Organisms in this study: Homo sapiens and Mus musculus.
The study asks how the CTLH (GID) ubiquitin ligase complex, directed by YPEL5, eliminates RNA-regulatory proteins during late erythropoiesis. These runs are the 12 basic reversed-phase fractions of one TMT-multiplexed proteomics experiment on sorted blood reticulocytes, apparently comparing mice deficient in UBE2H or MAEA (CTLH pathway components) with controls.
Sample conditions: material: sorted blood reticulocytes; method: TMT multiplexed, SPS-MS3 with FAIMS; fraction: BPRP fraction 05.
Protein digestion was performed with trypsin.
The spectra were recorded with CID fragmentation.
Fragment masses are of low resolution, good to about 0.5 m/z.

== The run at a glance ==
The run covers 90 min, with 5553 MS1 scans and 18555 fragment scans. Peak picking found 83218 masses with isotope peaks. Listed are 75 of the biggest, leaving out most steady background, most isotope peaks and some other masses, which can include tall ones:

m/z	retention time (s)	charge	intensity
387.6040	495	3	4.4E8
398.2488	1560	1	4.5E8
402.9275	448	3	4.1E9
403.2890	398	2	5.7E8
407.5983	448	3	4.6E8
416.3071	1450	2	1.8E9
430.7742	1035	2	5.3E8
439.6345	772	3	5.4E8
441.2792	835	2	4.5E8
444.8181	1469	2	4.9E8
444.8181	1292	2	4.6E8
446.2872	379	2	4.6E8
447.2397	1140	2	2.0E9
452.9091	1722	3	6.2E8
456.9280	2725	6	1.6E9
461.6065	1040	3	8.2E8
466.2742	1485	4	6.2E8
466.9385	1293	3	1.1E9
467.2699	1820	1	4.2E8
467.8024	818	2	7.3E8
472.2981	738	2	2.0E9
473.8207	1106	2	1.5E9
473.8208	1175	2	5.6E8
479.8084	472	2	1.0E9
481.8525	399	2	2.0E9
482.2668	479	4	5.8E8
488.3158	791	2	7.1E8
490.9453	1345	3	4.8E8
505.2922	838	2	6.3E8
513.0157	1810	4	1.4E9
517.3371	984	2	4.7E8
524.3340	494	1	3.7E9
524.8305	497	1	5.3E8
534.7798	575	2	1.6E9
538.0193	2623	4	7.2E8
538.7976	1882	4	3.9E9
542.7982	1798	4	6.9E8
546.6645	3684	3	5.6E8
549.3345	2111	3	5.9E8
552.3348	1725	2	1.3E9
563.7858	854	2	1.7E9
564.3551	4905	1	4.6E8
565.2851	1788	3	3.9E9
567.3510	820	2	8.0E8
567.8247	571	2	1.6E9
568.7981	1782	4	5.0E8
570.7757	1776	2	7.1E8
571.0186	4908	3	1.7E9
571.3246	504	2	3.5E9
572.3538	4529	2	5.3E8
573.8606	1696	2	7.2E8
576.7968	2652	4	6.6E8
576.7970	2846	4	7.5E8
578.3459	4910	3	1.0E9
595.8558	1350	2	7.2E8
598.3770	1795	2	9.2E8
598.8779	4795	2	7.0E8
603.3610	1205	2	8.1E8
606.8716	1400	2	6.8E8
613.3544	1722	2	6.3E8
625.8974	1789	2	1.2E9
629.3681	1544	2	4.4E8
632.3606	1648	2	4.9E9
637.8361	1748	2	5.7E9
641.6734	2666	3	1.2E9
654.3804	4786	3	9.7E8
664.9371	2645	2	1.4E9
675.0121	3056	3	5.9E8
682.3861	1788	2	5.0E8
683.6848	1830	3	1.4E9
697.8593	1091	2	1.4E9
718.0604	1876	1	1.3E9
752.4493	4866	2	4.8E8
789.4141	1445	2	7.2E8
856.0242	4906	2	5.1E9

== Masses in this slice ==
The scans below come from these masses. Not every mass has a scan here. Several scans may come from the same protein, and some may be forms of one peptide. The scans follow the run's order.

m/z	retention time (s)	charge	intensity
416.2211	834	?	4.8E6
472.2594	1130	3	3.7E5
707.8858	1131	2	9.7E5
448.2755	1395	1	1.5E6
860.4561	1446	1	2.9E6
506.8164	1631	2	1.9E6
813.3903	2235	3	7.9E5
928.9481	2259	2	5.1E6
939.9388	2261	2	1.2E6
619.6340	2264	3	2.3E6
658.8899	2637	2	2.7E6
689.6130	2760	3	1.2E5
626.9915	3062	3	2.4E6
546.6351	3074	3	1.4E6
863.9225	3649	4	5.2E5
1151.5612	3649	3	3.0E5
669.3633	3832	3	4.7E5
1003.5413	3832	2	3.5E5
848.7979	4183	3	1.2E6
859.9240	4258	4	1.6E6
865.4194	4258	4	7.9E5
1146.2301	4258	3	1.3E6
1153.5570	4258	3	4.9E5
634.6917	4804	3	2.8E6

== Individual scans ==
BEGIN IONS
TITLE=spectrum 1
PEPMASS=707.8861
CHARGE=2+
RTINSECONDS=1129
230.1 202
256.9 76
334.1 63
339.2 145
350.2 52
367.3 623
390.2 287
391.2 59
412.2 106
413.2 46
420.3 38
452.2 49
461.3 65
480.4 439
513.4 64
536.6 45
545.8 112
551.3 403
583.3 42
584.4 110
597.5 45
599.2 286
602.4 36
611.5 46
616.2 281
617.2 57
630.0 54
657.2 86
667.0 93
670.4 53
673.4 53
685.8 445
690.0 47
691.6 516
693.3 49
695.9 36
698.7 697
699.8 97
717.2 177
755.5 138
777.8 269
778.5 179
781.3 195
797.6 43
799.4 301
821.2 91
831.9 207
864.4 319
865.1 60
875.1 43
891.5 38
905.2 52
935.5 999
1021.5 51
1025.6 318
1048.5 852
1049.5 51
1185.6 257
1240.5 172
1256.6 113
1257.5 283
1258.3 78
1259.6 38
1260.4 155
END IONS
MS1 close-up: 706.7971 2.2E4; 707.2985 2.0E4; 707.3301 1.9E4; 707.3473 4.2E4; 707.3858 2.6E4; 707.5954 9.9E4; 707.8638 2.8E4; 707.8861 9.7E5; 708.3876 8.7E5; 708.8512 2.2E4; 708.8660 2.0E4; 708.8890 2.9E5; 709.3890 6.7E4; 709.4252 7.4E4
Candidates:
#1 [TMT6plex]-HIAFTPESQR, 0.99
Ions assigned:
a1: 339.2
b1: 367.3
y3: 390.2
y3+i: 391.2
a2: 452.2
b2: 480.4
b3: 551.3
y5-NH3: 599.2
y5: 616.2
y5+i: 617.2
a4: 670.4
p-H2O²⁺: 698.7
y6: 717.2
b5-H2O: 781.3
b5: 799.4
y7: 864.4
y8: 935.5
b7: 1025.6
y9: 1048.5
y9+i: 1049.5
b9: 1240.5

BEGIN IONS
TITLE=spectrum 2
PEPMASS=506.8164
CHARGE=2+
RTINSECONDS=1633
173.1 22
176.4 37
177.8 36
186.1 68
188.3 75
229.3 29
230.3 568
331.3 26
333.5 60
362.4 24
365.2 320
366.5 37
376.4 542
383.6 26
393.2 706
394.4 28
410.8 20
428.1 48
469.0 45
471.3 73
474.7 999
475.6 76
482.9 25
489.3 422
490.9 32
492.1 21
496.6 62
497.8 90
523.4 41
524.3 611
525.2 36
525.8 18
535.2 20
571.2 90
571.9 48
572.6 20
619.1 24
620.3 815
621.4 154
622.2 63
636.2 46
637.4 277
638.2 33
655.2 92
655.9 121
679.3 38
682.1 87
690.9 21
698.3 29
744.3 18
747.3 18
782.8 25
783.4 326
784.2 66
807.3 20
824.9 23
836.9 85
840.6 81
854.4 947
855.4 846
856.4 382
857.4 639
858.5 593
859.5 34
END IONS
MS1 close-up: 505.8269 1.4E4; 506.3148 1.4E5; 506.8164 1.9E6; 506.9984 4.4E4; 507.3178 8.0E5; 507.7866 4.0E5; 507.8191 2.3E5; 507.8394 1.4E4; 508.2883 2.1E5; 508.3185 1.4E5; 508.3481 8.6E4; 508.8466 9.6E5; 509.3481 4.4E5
Candidates: no reliable match

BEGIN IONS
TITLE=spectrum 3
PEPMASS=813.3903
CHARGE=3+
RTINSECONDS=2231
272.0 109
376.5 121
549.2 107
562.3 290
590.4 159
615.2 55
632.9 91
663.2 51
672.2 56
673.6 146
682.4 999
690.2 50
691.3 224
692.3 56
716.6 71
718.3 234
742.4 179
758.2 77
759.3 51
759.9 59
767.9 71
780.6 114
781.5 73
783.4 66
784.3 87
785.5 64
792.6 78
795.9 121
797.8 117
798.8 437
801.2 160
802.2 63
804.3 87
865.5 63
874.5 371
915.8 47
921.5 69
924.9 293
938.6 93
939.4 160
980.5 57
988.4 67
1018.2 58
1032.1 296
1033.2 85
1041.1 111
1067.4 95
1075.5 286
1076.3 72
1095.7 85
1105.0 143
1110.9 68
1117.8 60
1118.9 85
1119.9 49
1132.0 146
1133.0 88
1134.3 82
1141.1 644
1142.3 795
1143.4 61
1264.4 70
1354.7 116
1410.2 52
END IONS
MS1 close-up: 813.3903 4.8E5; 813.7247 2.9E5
Candidates:
#1 [TMT6plex]-GSSETPATDVFSSTEEGEK[TMT6plex] and a sodium ion in place of a proton (+21.982 Da), position not fixed by the fragments, 0.90
Ions assigned:
y3: 562.3
b4: 590.4
y9²⁺: 632.9
y10²⁺: 682.4
b5 or y4: 691.3
b14²⁺: 798.8
y14²⁺ or b15²⁺: 874.5
y15²⁺: 924.9
b16²⁺: 939.4
y16-H2O²⁺: 980.5
b18²⁺: 1032.1
b9: 1075.5
b9+i: 1076.3
y9: 1264.4

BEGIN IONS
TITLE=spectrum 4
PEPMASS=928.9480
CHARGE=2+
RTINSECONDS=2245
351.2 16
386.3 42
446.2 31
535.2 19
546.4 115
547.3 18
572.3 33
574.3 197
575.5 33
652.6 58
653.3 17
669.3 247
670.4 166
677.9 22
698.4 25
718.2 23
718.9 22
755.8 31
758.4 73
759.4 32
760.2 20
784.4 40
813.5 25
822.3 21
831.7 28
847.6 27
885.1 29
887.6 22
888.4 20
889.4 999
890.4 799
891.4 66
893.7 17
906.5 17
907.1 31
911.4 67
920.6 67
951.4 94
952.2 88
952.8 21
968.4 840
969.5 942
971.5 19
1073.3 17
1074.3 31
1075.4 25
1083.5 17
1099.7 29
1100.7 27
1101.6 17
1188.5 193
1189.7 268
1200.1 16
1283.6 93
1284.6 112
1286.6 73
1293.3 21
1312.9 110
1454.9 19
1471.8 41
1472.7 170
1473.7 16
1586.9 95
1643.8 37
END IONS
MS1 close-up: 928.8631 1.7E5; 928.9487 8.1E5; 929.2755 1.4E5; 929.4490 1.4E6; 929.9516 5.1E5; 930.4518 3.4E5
Candidates:
#1 [TMT6plex]-TDQPSMPSDPSVNGPV, 0.99
Ions assigned:
y4: 386.3
b2: 446.2
a3: 546.4
y6: 572.3
b3: 574.3
b3+i: 575.5
y7: 669.3
b5: 758.4
b5+i: 759.4
y8: 784.4
b6: 889.4
y10-NH3: 951.4
y10: 968.4
b7-NH3: 969.5
b9: 1188.5
y13: 1283.6
b12: 1471.8

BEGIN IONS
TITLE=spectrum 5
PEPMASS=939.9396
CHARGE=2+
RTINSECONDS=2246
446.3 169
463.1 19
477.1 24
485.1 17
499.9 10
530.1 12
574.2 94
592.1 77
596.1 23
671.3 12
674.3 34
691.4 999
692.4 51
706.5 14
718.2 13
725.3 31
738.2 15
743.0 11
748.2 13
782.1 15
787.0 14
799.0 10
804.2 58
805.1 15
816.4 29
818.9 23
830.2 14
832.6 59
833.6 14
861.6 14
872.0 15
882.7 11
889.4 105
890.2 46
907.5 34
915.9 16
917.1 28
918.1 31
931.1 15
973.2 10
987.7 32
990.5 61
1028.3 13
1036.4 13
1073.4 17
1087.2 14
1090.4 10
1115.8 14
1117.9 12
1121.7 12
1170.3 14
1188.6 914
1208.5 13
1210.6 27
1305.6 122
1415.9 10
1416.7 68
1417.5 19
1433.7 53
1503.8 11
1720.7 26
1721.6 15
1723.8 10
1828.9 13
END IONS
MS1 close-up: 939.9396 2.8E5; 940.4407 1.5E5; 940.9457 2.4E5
Against scan 4, this peptide measures about 21.98 Da heavier. Shared peaks include that scan's b2, b3 and b6. Shifted by that mass: that scan's b9 to 1210.6, y10 to 990.5, y13 to 1305.6.
Candidates:
#1 [TMT6plex]-TDQPSMPSDPSVNGPV, carrying a sodium ion in place of a proton (+21.982 Da) at an undetermined site, 0.90
Ions assigned:
b2: 446.3
b3: 574.2
b6: 889.4
b6+i: 890.2
y10: 990.5
b9: 1210.6
y13: 1305.6
y14-NH3: 1416.7
y14-NH3+i: 1417.5
y14: 1433.7

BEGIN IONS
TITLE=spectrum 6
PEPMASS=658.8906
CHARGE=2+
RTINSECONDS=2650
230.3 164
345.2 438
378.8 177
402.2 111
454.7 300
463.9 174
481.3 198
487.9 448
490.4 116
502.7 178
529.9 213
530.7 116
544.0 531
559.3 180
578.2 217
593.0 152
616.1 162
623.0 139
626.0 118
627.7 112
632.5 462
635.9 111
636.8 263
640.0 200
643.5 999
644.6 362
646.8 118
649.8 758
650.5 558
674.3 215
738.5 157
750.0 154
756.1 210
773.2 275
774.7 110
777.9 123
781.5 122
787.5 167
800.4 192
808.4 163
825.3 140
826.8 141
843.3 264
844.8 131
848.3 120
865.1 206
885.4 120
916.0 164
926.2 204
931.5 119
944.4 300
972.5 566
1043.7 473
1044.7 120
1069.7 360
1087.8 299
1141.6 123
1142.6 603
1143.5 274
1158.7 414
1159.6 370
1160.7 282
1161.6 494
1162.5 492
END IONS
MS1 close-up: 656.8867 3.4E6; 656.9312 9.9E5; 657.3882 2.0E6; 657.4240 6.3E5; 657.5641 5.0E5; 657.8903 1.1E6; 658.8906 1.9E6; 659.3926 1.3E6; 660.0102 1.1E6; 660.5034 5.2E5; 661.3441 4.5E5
Candidates:
#1 [TMT6plex]-DGQLLSTVVR, 0.99
Ions assigned:
b1: 345.2
b2: 402.2
b4: 643.5
b4+i: 644.6
p-H2O²⁺: 649.8
y6: 674.3
b5-H2O: 738.5
y7: 787.5
b6: 843.3
b7: 944.4
y9: 972.5
b8: 1043.7
b8+i: 1044.7
b9: 1142.6
b9+i: 1143.5

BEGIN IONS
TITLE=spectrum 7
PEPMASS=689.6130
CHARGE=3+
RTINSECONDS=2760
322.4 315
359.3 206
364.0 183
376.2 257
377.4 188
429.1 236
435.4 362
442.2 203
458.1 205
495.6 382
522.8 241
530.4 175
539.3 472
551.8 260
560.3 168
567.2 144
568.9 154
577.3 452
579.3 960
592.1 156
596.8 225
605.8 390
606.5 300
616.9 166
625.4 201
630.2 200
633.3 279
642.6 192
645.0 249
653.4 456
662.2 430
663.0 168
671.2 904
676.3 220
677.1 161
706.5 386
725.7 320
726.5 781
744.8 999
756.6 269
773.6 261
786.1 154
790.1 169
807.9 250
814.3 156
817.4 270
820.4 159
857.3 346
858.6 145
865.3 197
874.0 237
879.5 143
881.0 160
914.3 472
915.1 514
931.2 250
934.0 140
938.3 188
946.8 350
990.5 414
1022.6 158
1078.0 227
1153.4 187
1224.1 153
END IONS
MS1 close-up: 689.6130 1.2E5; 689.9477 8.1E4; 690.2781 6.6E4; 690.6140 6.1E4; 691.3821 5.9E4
Candidates:
#1 VTHDMDMC[Carbamidomethyl]YGMM[Oxidation]GSLFR, 0.99
Ions assigned:
y2: 322.4
y6²⁺: 364.0
y3: 435.4
y8²⁺: 458.1
b8²⁺: 495.6
y9²⁺: 539.3
b9²⁺: 577.3
y5: 579.3
b10-H2O²⁺: 596.8
b10²⁺: 605.8
b11²⁺: 671.2
y6: 726.5
b12²⁺: 744.8
b13²⁺: 773.6
y13²⁺ or b14-H2O²⁺: 807.9
y15²⁺: 934.0
b16²⁺: 946.8
b8: 990.5
b9: 1153.4

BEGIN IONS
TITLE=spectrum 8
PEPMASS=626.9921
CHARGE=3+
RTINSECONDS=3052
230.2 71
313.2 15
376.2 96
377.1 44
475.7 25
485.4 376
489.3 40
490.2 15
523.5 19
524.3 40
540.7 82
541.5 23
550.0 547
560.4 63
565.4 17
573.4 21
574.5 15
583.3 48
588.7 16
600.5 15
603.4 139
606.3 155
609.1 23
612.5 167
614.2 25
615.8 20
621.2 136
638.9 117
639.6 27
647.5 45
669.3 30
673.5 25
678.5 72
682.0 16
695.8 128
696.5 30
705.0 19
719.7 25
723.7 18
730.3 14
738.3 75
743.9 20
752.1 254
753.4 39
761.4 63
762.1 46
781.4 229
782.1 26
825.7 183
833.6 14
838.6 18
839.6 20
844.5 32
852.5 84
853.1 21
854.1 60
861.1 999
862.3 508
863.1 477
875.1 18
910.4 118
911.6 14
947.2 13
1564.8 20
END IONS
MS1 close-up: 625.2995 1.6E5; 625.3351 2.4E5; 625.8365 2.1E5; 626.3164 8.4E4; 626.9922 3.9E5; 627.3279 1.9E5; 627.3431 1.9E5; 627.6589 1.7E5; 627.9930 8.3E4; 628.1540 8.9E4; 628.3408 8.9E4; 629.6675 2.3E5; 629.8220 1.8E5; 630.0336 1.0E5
Candidates:
#1 [TMT6plex]-FFQEENTENLK[TMT6plex] plus a sodium ion in place of a proton (+21.982 Da), site not determined, 0.90
Ions assigned:
y1: 376.2
y6²⁺: 485.4
y2: 489.3
y2+i: 490.2
b2: 524.3
y7-H2O²⁺: 540.7
y7²⁺: 550.0
y3: 603.4
y8²⁺: 614.2
p-H2O³⁺: 621.2
b8²⁺: 638.9
y9-H2O²⁺: 669.3
y9²⁺: 678.5
b9²⁺: 695.8
y10²⁺: 752.1
a4: 753.4
b4: 781.4
b5: 910.4

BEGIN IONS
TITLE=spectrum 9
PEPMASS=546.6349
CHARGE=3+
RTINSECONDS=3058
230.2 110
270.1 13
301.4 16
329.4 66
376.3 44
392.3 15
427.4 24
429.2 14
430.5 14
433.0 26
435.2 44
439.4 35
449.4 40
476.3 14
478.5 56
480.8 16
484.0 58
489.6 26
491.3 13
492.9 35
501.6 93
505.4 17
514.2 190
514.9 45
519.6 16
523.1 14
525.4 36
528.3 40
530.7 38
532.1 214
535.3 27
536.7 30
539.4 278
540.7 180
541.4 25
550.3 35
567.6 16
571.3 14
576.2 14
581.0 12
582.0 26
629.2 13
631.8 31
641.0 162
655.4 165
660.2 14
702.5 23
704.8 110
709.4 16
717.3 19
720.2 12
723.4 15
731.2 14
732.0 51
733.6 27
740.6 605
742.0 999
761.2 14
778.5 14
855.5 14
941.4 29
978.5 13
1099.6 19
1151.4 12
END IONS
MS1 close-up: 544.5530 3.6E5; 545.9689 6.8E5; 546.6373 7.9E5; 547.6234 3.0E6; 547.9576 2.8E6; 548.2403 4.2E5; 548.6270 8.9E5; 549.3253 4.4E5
Candidates:
#1 [TMT6plex]-VFLATNSDYK[TMT6plex] and a sodium ion in place of a proton (+21.982 Da), position not fixed by the fragments, 0.90
Ions assigned:
b1: 329.4
y1: 376.3
y5²⁺: 439.4
y7²⁺: 525.4
y2: 539.4
p-H2O³⁺: 540.7
b8-H2O²⁺: 541.4
b8²⁺: 550.3
y8²⁺: 582.0
b9²⁺: 631.8
y9²⁺: 655.4

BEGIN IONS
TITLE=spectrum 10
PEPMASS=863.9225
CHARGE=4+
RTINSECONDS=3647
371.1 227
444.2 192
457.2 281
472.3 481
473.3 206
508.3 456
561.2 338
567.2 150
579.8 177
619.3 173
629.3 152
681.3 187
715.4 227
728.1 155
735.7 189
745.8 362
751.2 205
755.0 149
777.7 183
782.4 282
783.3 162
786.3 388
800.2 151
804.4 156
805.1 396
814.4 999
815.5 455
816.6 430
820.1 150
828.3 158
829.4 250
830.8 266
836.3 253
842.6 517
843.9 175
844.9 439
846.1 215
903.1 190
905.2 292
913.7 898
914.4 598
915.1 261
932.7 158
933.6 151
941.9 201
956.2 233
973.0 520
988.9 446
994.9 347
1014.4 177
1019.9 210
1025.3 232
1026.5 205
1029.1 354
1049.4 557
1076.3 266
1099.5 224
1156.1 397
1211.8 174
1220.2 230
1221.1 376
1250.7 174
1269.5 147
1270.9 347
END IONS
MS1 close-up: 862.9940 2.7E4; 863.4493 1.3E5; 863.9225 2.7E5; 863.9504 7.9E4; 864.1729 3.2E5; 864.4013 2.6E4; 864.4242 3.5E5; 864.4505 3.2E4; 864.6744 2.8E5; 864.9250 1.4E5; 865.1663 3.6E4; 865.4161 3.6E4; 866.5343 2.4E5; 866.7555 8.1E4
Candidates:
#1 [TMT6plex]-ESDPGVVTQDVNTTTAVLQNENEYM[Oxidation]TPVR, 0.99
Ions assigned:
y3: 371.1
y4: 472.3
y4+i: 473.3
b3: 561.2
y5: 619.3
b5: 715.4
y6: 782.4
y6+i: 783.3
y13²⁺: 805.1
b6: 814.4
b6+i: 815.5
y16²⁺: 941.9
b17²⁺: 973.0
b8: 1014.4
b18²⁺: 1029.1
y18²⁺: 1049.4
y20²⁺: 1156.1
y21²⁺: 1220.2
y22²⁺: 1270.9

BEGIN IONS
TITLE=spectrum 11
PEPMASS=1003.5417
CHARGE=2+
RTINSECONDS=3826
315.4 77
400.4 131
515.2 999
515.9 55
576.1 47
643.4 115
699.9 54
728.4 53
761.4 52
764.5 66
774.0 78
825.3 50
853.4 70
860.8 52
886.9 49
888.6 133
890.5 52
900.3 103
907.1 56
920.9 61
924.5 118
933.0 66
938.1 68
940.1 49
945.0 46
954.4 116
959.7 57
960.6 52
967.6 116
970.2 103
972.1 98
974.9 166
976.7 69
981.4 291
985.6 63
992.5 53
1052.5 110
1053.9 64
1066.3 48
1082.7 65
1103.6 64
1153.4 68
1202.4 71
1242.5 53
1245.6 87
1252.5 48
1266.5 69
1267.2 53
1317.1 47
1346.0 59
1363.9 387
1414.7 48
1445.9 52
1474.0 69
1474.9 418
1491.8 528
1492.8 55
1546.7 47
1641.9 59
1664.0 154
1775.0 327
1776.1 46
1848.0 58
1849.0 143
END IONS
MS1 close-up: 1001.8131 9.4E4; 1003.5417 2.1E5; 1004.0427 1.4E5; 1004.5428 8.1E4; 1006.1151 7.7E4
Candidates:
#1 [TMT6plex]-IGDQPLTGAYTVTLDGR, 0.99
Ions assigned:
a1: 315.4
b2: 400.4
b3: 515.2
b4: 643.4
y7: 761.4
b6: 853.4
y8: 924.5
b7: 954.4
y10: 1052.5
b9: 1082.7
y11: 1153.4
b10: 1245.6
y13: 1363.9
b12: 1445.9
y14-H2O: 1474.0
y14: 1491.8
y14+i: 1492.8
b13: 1546.7
b14-H2O: 1641.9
y16: 1664.0
b15: 1775.0
b15+i: 1776.1

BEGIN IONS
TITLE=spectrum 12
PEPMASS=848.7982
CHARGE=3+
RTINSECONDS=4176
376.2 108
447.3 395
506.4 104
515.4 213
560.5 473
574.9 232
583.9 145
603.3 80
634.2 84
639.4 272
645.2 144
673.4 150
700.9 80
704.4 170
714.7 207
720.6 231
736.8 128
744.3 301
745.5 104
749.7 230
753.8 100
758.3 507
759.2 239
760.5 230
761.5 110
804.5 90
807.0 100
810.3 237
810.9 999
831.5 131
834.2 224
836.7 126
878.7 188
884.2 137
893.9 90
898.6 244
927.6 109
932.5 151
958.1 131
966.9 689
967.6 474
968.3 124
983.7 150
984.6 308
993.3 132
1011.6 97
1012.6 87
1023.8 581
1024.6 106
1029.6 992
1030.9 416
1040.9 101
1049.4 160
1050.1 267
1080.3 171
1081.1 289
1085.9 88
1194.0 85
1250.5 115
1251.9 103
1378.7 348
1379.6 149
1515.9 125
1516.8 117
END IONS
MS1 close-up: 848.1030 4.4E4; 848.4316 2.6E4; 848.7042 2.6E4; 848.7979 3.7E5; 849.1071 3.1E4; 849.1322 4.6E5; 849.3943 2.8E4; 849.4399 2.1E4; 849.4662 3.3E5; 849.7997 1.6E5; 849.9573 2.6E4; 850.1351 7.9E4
Candidates:
#1 DGNVLLHEMQIQHPTASLIAK[TMT6plex], 0.50
#2 DGNVLLHEMQIQHPTASIIAK[TMT6plex], 0.50
I/L variants: identical fragment masses.
Ions assigned (best match):
y1: 376.2
y2: 447.3
y8²⁺: 515.4
y3: 560.5
y9²⁺: 583.9
y15³⁺: 645.2
y4: 673.4
y11²⁺: 704.4
y17³⁺: 720.6
y18³⁺: 753.8
b13²⁺: 758.3
y5: 760.5
y5+i: 761.5
b14²⁺: 807.0
y20³⁺: 810.9
y6: 831.5
y13²⁺: 834.2
y14²⁺: 898.6
b17-H2O²⁺: 927.6
y7: 932.5
y15²⁺: 966.9
b18²⁺: 993.3
y8-H2O: 1011.6
y16²⁺: 1023.8
y8: 1029.6
b19²⁺: 1049.4
y17²⁺: 1080.3
b11: 1250.5
b12: 1378.7
b12+i: 1379.6
b13: 1515.9
b13+i: 1516.8

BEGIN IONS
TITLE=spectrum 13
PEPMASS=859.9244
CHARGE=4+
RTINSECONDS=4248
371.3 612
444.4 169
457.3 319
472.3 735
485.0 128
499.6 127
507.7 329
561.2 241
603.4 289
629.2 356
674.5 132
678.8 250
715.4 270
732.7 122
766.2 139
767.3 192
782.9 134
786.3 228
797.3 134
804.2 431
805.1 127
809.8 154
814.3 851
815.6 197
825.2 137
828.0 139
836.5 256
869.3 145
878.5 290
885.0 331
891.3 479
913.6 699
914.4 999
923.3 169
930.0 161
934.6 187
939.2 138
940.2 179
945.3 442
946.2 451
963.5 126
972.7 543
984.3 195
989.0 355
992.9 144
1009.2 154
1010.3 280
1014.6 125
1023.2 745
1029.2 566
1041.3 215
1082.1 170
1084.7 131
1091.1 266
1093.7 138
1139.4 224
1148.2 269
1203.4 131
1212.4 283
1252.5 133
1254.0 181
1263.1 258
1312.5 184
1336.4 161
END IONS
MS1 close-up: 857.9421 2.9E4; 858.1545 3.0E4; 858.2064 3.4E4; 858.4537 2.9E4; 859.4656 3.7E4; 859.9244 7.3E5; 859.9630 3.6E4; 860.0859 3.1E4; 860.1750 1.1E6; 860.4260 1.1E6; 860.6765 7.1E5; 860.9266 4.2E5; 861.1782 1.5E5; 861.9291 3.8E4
Against scan 10, this peptide measures about 15.99 Da lighter. Recurring here: scan 10's b3, b5, b6, b8, b17²⁺, b18²⁺, y3 and y4. Shifted by that mass, divided by the ion's charge: scan 10's y5 to 603.4, y18²⁺ to 1041.3, y20²⁺ to 1148.2, y21²⁺ to 1212.4.
Candidates:
#1 [TMT6plex]-ESDPGVVTQDVNTTTAVLQNENEYMTPVR, 0.99
Ions assigned:
y3: 371.3
y4: 472.3
b3: 561.2
y5: 603.4
b5: 715.4
b6: 814.3
b14-H2O²⁺: 828.0
b15-H2O²⁺ or y7-NH3: 878.5
b7: 913.6
b16²⁺: 923.3
b17²⁺: 972.7
y17²⁺: 984.3
b8: 1014.6
b18²⁺: 1029.2
y18²⁺: 1041.3
y20²⁺: 1148.2
y21²⁺: 1212.4
y10: 1252.5
y23²⁺: 1312.5
b23²⁺: 1336.4

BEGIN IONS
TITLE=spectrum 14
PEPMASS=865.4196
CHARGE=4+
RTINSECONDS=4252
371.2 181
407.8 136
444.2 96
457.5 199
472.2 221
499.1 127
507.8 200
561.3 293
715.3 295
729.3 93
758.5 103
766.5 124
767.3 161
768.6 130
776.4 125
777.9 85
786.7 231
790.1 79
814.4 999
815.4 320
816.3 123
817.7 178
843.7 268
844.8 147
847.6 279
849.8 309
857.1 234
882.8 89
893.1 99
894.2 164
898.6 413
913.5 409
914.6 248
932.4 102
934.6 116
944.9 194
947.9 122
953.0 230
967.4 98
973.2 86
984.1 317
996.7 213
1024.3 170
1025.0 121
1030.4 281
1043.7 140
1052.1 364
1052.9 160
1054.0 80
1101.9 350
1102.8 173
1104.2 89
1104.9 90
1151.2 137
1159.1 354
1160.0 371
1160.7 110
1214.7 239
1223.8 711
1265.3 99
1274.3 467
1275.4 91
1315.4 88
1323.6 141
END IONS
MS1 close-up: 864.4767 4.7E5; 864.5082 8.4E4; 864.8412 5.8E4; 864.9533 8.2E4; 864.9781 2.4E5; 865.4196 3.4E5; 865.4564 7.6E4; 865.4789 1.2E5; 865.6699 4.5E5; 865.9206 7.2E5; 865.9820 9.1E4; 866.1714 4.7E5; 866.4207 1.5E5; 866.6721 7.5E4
Against scan 13, this peptide measures about 21.98 Da heavier. Shared peaks include scan 13's b3, b5, b6, b7, y3 and y4. Shifted by that mass, divided by the ion's charge: scan 13's y18²⁺ to 1052.1, y20²⁺ to 1159.1.
Candidates:
#1 [TMT6plex]-ESDPGVVTQDVNTTTAVLQNENEYMTPVR and a sodium ion in place of a proton (+21.982 Da), position not fixed by the fragments, 0.90
Ions assigned:
y3: 371.2
y4: 472.2
b3: 561.3
b5: 715.3
y12²⁺: 758.5
y6: 766.5
b6: 814.4
b6+i: 815.4
y14²⁺: 843.7
y15²⁺: 894.2
b7: 913.5
b7+i: 914.6
y16²⁺: 944.9
y18²⁺: 1052.1
y19²⁺: 1101.9
y20²⁺: 1159.1

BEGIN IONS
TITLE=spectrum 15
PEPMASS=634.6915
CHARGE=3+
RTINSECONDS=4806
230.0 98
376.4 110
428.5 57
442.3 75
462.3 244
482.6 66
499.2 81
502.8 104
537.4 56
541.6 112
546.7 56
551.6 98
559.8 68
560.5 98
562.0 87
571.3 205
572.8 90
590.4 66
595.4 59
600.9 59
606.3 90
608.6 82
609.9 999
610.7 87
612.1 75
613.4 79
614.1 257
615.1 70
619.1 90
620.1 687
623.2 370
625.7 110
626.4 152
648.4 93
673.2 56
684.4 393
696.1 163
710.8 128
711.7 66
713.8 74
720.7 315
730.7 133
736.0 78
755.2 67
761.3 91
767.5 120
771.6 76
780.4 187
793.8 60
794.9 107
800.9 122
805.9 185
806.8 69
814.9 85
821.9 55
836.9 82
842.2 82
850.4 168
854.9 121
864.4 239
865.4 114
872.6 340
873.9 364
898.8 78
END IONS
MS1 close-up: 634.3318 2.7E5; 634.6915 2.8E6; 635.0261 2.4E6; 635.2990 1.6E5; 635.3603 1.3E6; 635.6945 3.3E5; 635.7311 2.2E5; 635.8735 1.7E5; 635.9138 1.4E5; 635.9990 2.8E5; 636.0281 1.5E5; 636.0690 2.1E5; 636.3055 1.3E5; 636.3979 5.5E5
Candidates: none found

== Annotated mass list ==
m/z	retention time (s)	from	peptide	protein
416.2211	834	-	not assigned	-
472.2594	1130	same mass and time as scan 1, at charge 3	[TMT6plex]-HIAFTPESQR	Ppp6r3
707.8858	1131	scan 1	[TMT6plex]-HIAFTPESQR	Ppp6r3
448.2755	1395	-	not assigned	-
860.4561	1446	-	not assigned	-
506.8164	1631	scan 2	not assigned	-
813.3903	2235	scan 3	[TMT6plex]-GSSETPATDVFSSTEEGEK[TMT6plex] plus a sodium ion in place of a proton (+21.982 Da), site not determined	Psmd12
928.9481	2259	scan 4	[TMT6plex]-TDQPSMPSDPSVNGPV	Ppp6r3
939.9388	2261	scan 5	[TMT6plex]-TDQPSMPSDPSVNGPV + a sodium ion in place of a proton (+21.982 Da) (site open)	Ppp6r3
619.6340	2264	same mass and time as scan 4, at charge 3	[TMT6plex]-TDQPSMPSDPSVNGPV	Ppp6r3
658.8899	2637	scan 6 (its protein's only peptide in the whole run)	[TMT6plex]-DGQLLSTVVR	Marchf3 (rests on one peptide)
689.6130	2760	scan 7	VTHDMDMC[Carbamidomethyl]YGMM[Oxidation]GSLFR	Nt5c2
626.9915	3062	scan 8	[TMT6plex]-FFQEENTENLK[TMT6plex] with a sodium ion in place of a proton (+21.982 Da); the site is not settled	Psmd12
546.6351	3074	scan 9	[TMT6plex]-VFLATNSDYK[TMT6plex] and a sodium ion in place of a proton (+21.982 Da), position not fixed by the fragments	Nt5c2
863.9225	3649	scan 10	[TMT6plex]-ESDPGVVTQDVNTTTAVLQNENEYM[Oxidation]TPVR	Ncapg
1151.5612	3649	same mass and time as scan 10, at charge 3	[TMT6plex]-ESDPGVVTQDVNTTTAVLQNENEYM[Oxidation]TPVR	Ncapg
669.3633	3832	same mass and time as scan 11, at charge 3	[TMT6plex]-IGDQPLTGAYTVTLDGR	Blvrb
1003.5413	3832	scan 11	[TMT6plex]-IGDQPLTGAYTVTLDGR	Blvrb
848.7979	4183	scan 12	DGNVLLHEMQIQHPTASLIAK[TMT6plex] (I or L uncertain)	Cct6a (or a close relative)
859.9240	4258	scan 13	[TMT6plex]-ESDPGVVTQDVNTTTAVLQNENEYMTPVR	Ncapg
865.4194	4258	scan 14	[TMT6plex]-ESDPGVVTQDVNTTTAVLQNENEYMTPVR + a sodium ion in place of a proton (+21.982 Da) (site open)	Ncapg
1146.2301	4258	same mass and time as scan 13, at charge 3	[TMT6plex]-ESDPGVVTQDVNTTTAVLQNENEYMTPVR	Ncapg
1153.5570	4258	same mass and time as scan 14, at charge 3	[TMT6plex]-ESDPGVVTQDVNTTTAVLQNENEYMTPVR with a sodium ion in place of a proton (+21.982 Da); the site is not settled	Ncapg
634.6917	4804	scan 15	not assigned	-

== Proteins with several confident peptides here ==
- Scans 1, 4 and 5: 2 peptides of Serine/threonine-protein phosphatase 6 regulatory subunit 3 (Ppp6r3, Q922D4). These scans cover residues 598-607 and 829-844 of its 844 residues.
- Scans 3 and 8: 2 peptides of 26S proteasome non-ATPase regulatory subunit 12 (Psmd12, Q9D8W5). These scans cover residues 213-223 and 331-349 of its 456 residues.
- Scans 7 and 9: 2 peptides of Cytosolic purine 5'-nucleotidase (Nt5c2, Q3V1L4). These scans cover residues 245-254 and 426-442 of its 560 residues.